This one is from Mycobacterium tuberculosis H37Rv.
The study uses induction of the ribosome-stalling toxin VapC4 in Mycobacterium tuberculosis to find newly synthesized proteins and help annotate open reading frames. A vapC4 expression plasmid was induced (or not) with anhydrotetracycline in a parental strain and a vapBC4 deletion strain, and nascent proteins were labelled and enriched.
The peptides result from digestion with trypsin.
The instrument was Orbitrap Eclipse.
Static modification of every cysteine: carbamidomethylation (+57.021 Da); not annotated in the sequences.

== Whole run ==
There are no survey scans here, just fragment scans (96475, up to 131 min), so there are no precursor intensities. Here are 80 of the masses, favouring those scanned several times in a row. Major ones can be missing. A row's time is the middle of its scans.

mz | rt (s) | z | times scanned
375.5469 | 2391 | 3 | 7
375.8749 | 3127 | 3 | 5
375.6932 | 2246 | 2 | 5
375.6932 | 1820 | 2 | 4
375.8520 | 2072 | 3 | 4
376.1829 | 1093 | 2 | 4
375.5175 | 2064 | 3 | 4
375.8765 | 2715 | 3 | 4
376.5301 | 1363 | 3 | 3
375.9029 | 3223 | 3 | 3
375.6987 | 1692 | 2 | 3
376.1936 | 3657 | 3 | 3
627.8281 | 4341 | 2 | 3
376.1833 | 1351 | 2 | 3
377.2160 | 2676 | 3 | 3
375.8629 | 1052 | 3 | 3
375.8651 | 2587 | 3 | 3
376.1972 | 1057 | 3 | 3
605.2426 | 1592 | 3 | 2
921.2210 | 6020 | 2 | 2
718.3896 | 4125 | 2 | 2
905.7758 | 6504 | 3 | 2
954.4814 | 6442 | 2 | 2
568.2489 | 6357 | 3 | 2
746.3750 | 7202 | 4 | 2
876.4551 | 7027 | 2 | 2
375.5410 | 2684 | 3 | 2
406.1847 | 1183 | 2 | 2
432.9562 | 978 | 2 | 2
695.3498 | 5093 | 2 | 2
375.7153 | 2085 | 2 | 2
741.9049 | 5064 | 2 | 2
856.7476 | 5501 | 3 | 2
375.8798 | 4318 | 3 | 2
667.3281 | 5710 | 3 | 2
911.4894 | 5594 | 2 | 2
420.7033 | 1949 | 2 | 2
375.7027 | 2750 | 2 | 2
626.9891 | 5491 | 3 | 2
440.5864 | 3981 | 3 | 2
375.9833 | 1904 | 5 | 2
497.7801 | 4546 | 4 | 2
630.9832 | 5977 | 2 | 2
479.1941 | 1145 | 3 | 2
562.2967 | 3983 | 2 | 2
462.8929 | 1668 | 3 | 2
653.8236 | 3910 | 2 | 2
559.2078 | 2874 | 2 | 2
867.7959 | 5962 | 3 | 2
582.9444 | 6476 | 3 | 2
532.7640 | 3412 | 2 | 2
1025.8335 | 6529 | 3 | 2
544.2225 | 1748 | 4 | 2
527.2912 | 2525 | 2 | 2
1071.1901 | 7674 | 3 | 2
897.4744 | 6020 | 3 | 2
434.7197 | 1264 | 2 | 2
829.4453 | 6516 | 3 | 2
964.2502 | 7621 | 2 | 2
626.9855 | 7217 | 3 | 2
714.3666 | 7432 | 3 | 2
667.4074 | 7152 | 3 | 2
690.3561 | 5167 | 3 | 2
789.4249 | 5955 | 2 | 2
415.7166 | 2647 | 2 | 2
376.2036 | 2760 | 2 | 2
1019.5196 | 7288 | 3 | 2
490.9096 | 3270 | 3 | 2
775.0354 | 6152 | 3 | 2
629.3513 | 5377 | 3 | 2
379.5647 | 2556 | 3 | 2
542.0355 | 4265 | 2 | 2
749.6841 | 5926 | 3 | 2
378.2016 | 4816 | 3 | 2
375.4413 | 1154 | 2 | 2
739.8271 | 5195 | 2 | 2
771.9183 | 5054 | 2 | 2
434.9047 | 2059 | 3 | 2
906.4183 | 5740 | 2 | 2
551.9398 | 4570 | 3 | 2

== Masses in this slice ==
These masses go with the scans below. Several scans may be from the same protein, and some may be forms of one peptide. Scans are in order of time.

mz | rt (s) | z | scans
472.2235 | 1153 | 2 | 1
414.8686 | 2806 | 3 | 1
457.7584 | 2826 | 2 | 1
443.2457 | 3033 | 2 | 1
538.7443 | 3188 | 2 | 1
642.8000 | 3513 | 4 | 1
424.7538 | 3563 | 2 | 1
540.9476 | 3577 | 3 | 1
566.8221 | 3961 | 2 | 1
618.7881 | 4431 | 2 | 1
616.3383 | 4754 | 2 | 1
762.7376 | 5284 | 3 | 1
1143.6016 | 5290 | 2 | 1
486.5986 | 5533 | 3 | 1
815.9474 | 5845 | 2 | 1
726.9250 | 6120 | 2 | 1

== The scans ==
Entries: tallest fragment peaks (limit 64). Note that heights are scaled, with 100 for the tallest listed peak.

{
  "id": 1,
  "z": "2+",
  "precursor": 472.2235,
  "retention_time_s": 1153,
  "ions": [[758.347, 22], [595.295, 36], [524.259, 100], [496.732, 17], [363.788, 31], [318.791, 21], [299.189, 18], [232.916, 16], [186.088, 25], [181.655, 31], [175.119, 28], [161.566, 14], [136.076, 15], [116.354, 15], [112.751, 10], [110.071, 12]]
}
Top hit: ANYAPHDR [99%]
Explained peaks: imm H = 110.071; imm Y = 136.076; y1 = 175.119; b2 = 186.088; y4 = 524.259; y5 = 595.295

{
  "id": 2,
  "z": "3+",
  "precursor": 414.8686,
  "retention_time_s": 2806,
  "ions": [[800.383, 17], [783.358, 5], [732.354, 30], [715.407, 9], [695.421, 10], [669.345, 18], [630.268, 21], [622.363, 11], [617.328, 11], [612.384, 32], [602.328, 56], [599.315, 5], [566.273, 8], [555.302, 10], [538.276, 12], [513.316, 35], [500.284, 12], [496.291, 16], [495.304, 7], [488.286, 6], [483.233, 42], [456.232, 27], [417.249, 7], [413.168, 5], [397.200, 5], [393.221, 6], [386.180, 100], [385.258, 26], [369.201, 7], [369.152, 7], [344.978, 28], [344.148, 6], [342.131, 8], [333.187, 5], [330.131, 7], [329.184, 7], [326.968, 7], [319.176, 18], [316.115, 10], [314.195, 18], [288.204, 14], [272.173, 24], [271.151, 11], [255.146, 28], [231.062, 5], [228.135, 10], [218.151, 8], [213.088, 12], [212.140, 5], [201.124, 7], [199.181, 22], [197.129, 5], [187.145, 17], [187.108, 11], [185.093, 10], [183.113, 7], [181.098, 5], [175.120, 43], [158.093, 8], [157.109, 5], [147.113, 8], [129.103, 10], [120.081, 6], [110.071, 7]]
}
Top hit: IDDVMNVSGHR [99%]
Explained peaks: imm H = 110.071; y1-H2O = 157.109; y1-NH3 = 158.093; y1 = 175.120; a2 = 201.124; b3 = 344.148; y3 = 369.201; y4 = 456.232; y5-NH3 = 538.276; y5 = 555.302; y6 = 669.345; y7-NH3 = 783.358; y7 = 800.383
Probable co-eluting peptide: RNDPM[Oxidation]VQIPR, 3+, precursor 414.55. Ions: b2 = 271.151; y2 = 272.173; y3 = 385.258; b3 = 386.180; b4 = 483.233; y4 = 513.316; y5 = 612.384; b5 = 630.268

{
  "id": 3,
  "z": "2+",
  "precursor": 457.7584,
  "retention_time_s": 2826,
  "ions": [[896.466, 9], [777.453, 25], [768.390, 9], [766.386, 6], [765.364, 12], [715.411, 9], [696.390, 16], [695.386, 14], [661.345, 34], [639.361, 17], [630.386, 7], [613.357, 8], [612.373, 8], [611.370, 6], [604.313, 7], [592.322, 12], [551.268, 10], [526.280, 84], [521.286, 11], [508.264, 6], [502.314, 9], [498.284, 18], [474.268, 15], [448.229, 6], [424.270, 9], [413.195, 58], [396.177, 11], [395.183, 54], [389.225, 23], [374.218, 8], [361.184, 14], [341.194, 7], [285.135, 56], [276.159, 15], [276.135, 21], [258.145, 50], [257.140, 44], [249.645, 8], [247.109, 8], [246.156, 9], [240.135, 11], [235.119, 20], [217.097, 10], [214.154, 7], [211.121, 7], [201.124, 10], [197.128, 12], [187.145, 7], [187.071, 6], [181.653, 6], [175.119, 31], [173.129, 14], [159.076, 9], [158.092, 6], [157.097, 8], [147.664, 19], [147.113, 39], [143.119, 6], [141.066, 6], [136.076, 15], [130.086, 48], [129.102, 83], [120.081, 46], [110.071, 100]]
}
Top hit: HFQIIEK [99%]
Explained peaks: imm H = 110.071; imm F = 120.081; y1-H2O = 129.102; y1-NH3 = 130.086; y1 = 147.113; a2 = 257.140; y2-H2O = 258.145; int FQ = 276.135; y2 = 276.159; b2 = 285.135; y6++ = 389.225; b3-H2O = 395.183; b3 = 413.195; a4 = 498.284; b4-H2O = 508.264; b4 = 526.280; a5 = 611.370; y5-H2O = 612.373; y5-NH3 = 613.357; y5 = 630.386; b5 = 639.361; y6 = 777.453
Probable co-eluting peptide: ARPVVGDAELGER, 3+, precursor 456.91. Ions: y1 = 175.119; y3 = 361.184; b4 = 424.270; y4 = 474.268; b7 = 695.386

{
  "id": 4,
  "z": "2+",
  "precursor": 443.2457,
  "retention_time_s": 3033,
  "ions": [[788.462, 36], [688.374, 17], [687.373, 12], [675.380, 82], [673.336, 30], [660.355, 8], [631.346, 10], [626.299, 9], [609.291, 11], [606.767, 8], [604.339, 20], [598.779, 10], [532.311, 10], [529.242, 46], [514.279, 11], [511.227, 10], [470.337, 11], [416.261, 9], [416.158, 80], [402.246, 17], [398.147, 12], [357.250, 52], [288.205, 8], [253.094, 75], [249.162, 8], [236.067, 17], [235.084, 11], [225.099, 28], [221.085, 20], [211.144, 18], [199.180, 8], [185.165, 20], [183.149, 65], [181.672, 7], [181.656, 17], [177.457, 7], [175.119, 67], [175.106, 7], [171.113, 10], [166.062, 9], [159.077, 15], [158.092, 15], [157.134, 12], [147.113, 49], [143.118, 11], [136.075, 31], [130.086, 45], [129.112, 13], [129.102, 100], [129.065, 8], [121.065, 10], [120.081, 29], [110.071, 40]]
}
Top hit: DHYLPLK [99%]
Explained peaks: imm H = 110.071; y1-H2O = 129.102; y1-NH3 = 130.086; imm Y = 136.075; y1 = 147.113; a2 = 225.099; b2-H2O = 235.084; b2 = 253.094; y3 = 357.250; b3-H2O = 398.147; b3 = 416.158; y4 = 470.337; b4-H2O = 511.227; b4 = 529.242; b5 = 626.299

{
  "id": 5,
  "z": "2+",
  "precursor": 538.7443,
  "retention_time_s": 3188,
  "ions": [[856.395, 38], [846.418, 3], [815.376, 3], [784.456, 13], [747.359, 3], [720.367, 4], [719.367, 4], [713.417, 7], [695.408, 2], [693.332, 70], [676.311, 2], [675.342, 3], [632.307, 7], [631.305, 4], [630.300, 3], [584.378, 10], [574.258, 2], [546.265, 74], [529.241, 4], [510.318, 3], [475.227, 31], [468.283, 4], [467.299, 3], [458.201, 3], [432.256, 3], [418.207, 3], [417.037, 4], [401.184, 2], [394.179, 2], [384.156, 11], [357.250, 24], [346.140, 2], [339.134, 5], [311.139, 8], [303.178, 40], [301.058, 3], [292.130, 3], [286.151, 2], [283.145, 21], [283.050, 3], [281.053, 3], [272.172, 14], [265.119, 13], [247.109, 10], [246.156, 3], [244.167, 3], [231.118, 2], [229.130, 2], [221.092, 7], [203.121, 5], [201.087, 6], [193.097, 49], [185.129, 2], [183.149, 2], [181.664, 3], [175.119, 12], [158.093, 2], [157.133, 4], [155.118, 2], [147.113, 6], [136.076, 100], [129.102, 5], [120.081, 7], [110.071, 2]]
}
Top hit: GYYFAGDGAR [99%]
Explained peaks: imm F = 120.081; imm Y = 136.076; y1-NH3 = 158.093; y1 = 175.119; a2 = 193.097; b2 = 221.092; y2-NH3 = 229.130; y2 = 246.156; y6-NH3++ = 265.119; int YF-CO = 283.145; y3-NH3 = 286.151; y3 = 303.178; int YF = 311.139; b3 = 384.156; y4 = 418.207; y5-NH3 = 458.201; y5 = 475.227; y6-NH3 = 529.241; y6 = 546.265; y7-NH3 = 676.311; y7 = 693.332; y8 = 856.395
Probable co-eluting peptide: EYAEVQPLK, 2+, precursor 538.78. Ions: y1 = 147.113; y3 = 357.250; y5 = 584.378; y6 = 713.417; y7 = 784.456

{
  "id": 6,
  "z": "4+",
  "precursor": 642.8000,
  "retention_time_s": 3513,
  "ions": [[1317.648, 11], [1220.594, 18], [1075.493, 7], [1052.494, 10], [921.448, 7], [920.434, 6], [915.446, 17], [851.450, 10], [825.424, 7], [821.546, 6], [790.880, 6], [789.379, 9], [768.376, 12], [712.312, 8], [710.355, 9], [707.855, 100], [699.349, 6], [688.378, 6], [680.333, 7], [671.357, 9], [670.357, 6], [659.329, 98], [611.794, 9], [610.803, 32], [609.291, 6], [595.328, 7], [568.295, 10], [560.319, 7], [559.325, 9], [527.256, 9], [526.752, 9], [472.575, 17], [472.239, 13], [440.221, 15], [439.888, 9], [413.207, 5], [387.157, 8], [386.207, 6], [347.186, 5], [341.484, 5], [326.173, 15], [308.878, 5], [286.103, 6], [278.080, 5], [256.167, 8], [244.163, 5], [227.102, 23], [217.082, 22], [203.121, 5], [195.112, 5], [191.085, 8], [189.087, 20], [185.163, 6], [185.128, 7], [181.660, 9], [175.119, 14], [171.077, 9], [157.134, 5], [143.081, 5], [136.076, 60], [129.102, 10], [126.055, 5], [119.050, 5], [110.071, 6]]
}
Top hit: SESTPEVSSSYPPPAHFAEHANAR [90%]
Explained peaks: imm H = 110.071; imm Y = 136.076; y1 = 175.119; a2 = 189.087; int PP = 195.112; b2 = 217.082; int PE = 227.102; b3-H2O = 286.103; int PEV = 326.173; b4-H2O = 387.157; int PEVS = 413.207; y12+++ = 439.888; y12+++ isotope = 440.221; y13+++ = 472.239; y13+++ isotope = 472.575; y9++ = 526.752; y9++ isotope = 527.256; y5 = 568.295; y11++ = 610.803; y12++ = 659.329; y13-NH3++ = 699.349; y13++ = 707.855; b7-H2O = 712.312; y7 = 768.376; y14++ = 789.379; y8 = 915.446; y9 = 1052.494; y11 = 1220.594; y12 = 1317.648

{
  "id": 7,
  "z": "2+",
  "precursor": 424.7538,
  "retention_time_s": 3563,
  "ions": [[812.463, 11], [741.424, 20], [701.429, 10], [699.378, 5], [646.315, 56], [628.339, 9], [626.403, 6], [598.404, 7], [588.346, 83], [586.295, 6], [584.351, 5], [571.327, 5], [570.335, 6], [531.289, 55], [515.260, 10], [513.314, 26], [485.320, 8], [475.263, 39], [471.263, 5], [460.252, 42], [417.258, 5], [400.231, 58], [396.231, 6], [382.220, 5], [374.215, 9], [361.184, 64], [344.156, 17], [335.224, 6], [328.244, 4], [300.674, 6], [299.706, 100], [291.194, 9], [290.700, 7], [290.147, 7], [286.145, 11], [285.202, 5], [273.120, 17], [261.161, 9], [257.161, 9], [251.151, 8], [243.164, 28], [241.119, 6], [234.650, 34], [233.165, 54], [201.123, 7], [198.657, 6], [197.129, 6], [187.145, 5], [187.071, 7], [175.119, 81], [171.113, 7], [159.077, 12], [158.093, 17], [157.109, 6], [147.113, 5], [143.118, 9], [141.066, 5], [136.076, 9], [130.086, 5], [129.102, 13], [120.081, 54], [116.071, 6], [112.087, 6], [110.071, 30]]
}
Top hit: FILTAQR [90%]
Explained peaks: imm R-NH3 = 112.087; imm F = 120.081; y1-H2O = 157.109; y1-NH3 = 158.093; y1 = 175.119; a2 = 233.165; b2 = 261.161; y3 = 374.215; y4 = 475.263; y5-H2O = 570.335; y5 = 588.346; y6 = 701.429
Probable co-eluting peptide: RKDLLDAVADR, 3+, precursor 424.57. Ions: b2 = 285.202; y2 = 290.147; y3 = 361.184; b3 = 400.231; y4 = 460.252; b4 = 513.314; y5 = 531.289; b5 = 626.403; y6 = 646.315; b6 = 741.424; b7 = 812.463

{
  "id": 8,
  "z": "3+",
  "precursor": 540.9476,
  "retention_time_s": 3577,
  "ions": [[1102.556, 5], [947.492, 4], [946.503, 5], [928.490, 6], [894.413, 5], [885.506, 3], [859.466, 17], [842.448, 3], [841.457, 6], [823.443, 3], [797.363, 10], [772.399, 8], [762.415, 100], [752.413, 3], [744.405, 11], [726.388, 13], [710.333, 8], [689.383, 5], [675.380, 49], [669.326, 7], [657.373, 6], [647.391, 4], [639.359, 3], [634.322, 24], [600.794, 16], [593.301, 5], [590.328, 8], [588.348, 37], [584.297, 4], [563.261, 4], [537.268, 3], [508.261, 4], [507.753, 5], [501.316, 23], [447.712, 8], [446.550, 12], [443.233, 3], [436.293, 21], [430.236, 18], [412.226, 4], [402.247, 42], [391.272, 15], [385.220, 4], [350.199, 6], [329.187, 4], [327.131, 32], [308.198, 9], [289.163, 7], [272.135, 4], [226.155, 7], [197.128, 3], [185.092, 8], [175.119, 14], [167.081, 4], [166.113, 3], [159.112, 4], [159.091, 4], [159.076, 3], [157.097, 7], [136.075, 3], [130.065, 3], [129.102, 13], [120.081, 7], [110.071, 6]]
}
Top hit: VAIHWEGEPVGDRR [90%]
Explained peaks: imm H = 110.071; imm W = 159.091; y2++ = 166.113; y1 = 175.119; y6++ = 350.199; y8++ = 443.233; y11+++ = 446.550; y9++ = 507.753; y10++ = 600.794; y11++ = 669.326
Probable co-eluting peptide: KPPLPGGDPSSSVLNR, 3+, precursor 540.96. Ions: b2 = 226.155; y2 = 289.163; y3 = 402.247; b4 = 436.293; y4 = 501.316; y5 = 588.348; b7 = 647.391; y6 = 675.380; b8 = 762.415; b9 = 859.466; b10 = 946.503

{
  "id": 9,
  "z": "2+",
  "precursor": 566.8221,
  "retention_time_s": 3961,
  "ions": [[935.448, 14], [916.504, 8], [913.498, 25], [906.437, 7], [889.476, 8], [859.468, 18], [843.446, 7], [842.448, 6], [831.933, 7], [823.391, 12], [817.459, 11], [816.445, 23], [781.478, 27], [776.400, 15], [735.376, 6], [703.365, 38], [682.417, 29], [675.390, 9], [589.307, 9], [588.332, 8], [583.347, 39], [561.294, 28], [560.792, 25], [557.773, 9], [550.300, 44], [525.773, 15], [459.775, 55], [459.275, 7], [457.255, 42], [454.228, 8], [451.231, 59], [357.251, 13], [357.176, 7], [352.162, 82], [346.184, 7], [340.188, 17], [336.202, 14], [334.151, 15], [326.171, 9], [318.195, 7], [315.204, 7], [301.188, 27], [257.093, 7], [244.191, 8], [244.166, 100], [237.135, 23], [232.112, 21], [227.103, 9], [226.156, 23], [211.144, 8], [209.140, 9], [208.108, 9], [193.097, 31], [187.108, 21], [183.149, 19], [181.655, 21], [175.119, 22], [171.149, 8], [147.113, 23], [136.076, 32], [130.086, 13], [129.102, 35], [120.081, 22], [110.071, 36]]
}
Top hit: DVHVVPELPK [99%]
Explained peaks: imm H = 110.071; y1-H2O = 129.102; y1-NH3 = 130.086; y1 = 147.113; int LP-CO = 183.149; a2 = 187.108; int VH-CO = 209.140; int LP = 211.144; y2-H2O = 226.156; int PE = 227.103; int VH = 237.135; y2 = 244.166; int VPE = 326.171; b3-H2O = 334.151; int VHV = 336.202; int PEL = 340.188; b3 = 352.162; y3 = 357.251; b4 = 451.231; y8++ = 459.775; b5 = 550.300; y5 = 583.347; y6 = 682.417; b7 = 776.400; y7 = 781.478; b8 = 889.476

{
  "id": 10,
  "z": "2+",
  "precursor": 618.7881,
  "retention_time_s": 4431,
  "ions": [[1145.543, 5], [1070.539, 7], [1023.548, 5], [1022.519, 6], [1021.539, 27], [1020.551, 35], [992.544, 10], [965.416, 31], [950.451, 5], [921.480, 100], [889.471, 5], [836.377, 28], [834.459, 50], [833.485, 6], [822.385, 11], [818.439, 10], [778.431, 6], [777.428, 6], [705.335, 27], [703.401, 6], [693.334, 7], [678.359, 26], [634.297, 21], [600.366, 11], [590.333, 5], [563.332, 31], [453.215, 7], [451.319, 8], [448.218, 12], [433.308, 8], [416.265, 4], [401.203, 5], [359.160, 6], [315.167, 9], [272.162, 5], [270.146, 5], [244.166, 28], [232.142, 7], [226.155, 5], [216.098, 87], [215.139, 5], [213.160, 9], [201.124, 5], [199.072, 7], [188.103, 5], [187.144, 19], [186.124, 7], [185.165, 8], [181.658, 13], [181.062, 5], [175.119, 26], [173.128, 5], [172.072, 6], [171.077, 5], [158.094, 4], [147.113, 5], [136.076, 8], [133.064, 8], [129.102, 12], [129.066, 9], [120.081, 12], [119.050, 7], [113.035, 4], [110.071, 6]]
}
Top hit: TGIEMAWSEGR [99%]
Explained peaks: y1-NH3 = 158.094; y1 = 175.119; y2 = 232.142; a3 = 244.166; b3 = 272.162; b4 = 401.203; y4 = 448.218; y5 = 634.297; y6 = 705.335; y7 = 836.377; y8 = 965.416
Probable co-eluting peptide: TNVSGVDFQLR, 2+, precursor 618.32. Ions: b2 = 216.098; b3 = 315.167; y3 = 416.265; y4 = 563.332; y5 = 678.359; y6 = 777.428; y8 = 921.480; y9 = 1020.551

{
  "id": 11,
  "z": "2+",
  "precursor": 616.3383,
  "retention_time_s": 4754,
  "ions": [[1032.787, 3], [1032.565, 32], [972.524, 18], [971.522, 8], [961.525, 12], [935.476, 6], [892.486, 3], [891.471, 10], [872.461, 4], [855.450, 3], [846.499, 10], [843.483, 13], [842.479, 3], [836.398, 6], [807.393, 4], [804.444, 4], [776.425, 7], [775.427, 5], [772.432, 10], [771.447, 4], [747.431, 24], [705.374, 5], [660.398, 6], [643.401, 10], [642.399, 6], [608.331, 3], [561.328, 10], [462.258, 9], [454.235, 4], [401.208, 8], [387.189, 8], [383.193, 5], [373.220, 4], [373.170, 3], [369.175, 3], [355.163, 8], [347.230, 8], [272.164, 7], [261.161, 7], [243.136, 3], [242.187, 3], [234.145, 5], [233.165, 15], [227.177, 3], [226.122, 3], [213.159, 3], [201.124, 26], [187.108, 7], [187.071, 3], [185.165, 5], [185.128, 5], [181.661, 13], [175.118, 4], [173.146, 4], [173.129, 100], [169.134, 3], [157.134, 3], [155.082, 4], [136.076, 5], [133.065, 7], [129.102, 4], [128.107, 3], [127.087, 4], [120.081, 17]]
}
Top hit: FLEAEGLVTPR [90%]
Explained peaks: imm F = 120.081; y1 = 175.118; a2 = 233.165; b2 = 261.161; y3 = 373.220; y6 = 642.399; y7 = 771.447; y8 = 842.479; y9 = 971.522
Probable co-eluting peptide: SIADVSVVDLSK, 2+, precursor 616.84. Ions: b2 = 201.124; y2 = 234.145; b3 = 272.164; y3 = 347.230; b4 = 387.189; y4 = 462.258; y5 = 561.328; y6 = 660.398; y7 = 747.431; y8 = 846.499; y9 = 961.525; y10 = 1032.565

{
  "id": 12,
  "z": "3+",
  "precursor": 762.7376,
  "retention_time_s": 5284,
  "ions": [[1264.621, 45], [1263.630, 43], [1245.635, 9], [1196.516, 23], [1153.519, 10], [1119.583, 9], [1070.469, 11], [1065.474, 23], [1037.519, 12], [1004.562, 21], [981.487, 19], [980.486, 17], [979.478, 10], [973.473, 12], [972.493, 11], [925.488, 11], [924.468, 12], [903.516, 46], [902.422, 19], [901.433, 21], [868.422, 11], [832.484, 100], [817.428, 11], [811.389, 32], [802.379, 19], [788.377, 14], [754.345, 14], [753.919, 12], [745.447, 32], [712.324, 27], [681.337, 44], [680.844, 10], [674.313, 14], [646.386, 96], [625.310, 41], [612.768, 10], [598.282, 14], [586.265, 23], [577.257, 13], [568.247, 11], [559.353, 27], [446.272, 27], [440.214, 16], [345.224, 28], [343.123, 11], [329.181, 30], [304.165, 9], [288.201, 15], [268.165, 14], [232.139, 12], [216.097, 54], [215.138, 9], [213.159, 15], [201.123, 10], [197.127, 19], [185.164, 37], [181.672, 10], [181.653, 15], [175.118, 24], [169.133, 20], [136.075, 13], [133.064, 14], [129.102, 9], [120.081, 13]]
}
Top hit: LVPVAGDSAGGVGSDTASVSLTGIR [99%]
Explained peaks: int VP-CO = 169.133; y1 = 175.118; a2 = 185.164; int VP = 197.127; int SL = 201.123; b2 = 213.159; int LT = 215.138; int SAG = 216.097; int PVA = 268.165; y2 = 288.201; y3 = 345.224; int PVAGD = 440.214; y4 = 446.272; y5 = 559.353; y6 = 646.386; y7 = 745.447; y8 = 832.484; y9 = 903.516; b11 = 924.468; y22-NH3++ = 980.486; y10 = 1004.562; y23++ = 1037.519; y11 = 1119.583; y13-H2O = 1245.635; y13 = 1263.630; b15-H2O = 1264.621

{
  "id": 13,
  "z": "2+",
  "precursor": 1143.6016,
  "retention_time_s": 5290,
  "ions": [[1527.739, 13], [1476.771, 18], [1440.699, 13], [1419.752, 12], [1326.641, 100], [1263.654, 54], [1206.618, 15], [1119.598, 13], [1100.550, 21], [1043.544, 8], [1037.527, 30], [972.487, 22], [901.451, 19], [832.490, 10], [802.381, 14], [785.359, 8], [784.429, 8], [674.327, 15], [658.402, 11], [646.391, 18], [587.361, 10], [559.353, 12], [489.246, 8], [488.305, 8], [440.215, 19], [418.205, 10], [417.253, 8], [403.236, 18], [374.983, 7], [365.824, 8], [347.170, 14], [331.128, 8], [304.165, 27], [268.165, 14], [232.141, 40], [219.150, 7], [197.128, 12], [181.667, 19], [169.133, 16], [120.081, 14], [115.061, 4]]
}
Same neutral mass as scan 12, at another charge and at about the same time. Recurring here: scan 12's y5, y6, y8, y11, y13 and y23++.
Top hit: LVPVAGDSAGGVGSDTASVSLTGIR [90%]
Explained peaks: int PVA = 268.165; int AGDS = 331.128; int PVAGD = 440.215; y5 = 559.353; y6 = 646.391; y8 = 832.490; y23++ = 1037.527; y11 = 1119.598; y12 = 1206.618; y13 = 1263.654; y15 = 1419.752; y16 = 1476.771

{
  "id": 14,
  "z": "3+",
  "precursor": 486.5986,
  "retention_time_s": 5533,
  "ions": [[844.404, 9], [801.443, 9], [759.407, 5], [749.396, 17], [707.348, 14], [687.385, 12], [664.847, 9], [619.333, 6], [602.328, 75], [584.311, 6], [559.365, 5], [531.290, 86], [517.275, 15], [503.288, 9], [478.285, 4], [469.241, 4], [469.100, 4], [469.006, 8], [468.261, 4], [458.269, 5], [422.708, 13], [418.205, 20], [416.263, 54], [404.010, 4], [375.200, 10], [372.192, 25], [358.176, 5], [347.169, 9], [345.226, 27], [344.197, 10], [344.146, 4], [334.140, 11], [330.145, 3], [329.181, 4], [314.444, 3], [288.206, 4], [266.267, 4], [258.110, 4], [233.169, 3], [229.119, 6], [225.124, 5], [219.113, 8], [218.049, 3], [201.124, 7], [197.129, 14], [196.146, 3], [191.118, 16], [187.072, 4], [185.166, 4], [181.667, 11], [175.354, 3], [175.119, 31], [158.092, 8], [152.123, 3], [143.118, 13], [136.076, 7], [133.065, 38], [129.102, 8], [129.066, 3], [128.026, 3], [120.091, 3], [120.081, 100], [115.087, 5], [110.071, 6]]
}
Top hit: AANALTDLGLVAGDR picked at isotope +1 [65%]
Explained peaks: a2 = 115.087; y1-NH3 = 158.092; y1 = 175.119; y3-NH3 = 330.145; y7++ = 344.197; y3 = 347.169; y4 = 418.205; y5 = 517.275; y7 = 687.385

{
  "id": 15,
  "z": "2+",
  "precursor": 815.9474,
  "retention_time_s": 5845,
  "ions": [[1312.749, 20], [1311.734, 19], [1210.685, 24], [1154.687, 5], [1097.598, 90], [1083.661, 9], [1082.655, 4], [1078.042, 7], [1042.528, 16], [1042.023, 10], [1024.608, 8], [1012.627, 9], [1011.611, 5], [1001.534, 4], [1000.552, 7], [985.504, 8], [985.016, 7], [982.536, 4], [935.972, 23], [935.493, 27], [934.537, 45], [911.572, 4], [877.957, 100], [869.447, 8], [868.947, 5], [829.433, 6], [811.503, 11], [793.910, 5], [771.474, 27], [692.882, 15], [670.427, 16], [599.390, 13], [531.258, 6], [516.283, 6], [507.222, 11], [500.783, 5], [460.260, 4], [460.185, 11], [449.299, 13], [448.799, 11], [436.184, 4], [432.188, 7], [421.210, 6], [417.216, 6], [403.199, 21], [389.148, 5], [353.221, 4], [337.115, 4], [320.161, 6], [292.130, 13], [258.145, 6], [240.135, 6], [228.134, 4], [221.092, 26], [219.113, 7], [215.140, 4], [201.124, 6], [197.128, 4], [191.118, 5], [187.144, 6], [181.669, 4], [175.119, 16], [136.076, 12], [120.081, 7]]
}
Top hit: YGVTIYYTAPTLIR [99%]
Explained peaks: imm Y = 136.076; y1 = 175.119; b2 = 221.092; int GVT-H2O = 240.135; int GVT = 258.145; b3 = 320.161; b4-H2O = 403.199; b4 = 421.210; b5-H2O = 516.283; y5 = 599.390; y6 = 670.427; y7 = 771.474; y8 = 934.537; y9 = 1097.598; y10 = 1210.685; y11 = 1311.734

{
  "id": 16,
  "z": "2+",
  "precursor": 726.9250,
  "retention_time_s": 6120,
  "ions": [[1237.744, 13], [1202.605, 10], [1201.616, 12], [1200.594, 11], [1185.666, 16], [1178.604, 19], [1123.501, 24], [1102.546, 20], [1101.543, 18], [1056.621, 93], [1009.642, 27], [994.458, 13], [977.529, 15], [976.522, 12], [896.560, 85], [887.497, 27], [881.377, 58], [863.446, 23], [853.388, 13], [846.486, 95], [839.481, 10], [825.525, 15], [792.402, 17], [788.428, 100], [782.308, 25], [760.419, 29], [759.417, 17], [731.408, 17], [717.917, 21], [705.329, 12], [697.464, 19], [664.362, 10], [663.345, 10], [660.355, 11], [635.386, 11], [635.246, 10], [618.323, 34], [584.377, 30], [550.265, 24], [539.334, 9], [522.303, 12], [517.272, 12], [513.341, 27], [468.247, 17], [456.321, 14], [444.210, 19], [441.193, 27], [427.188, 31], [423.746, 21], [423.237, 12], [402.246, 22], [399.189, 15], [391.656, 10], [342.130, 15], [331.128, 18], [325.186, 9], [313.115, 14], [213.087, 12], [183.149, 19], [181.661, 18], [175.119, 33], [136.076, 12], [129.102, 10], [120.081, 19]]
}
Top hit: QSDLIAQIAGPLVK [99%]
Explained peaks: y1-H2O = 129.102; b3-H2O = 313.115; b3 = 331.128; b4-NH3 = 427.188; b4 = 444.210; y4 = 456.321; y5 = 513.341; y6 = 584.377; y7 = 697.464; prec-H2O++ = 717.917; y8 = 825.525; y9 = 896.560; y10 = 1009.642; y12 = 1237.744

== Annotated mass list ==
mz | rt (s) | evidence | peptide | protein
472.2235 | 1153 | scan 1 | ANYAPHDR | acsA
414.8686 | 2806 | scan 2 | IDDVMNVSGHR | acsA
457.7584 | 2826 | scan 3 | HFQIIEK | acsA
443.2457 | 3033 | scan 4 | DHYLPLK | Rv1828
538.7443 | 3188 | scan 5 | GYYFAGDGAR | acsA
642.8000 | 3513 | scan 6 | SESTPEVSSSYPPPAHFAEHANAR | acsA
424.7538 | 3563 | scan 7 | FILTAQR | Rv1828
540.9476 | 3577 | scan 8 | VAIHWEGEPVGDRR | acsA
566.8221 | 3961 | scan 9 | DVHVVPELPK | acsA
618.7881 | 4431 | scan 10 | TGIEMAWSEGR | acsA
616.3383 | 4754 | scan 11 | FLEAEGLVTPR | Rv1828
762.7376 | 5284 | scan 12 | LVPVAGDSAGGVGSDTASVSLTGIR | Rv1828
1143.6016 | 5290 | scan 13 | LVPVAGDSAGGVGSDTASVSLTGIR | Rv1828
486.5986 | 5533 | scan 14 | AANALTDLGLVAGDR picked at isotope +1 (uncertain) | acsA, if the peptide is right
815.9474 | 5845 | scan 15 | YGVTIYYTAPTLIR | acsA
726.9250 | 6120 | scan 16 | QSDLIAQIAGPLVK | Rv1828

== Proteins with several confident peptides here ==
- Scans 1, 2, 3, 5, 6, 8, 9, 10 and 15: 9 peptides of Acetyl-coenzyme A synthetase (acsA, P9WQD1). These scans cover residues 2-25, 92-105, 222-232, 342-362, 502-511, 524-534, 575-582 and 603-612 of its 651 residues. Scan 14 may belong here too.
- Scans 4, 7, 11, 12, 13 and 16: 5 peptides of Uncharacterized HTH-type transcriptional regulator Rv1828 (Rv1828, P9WME7). These scans cover residues 35-45, 64-77, 103-127 and 195-208 of its 247 residues.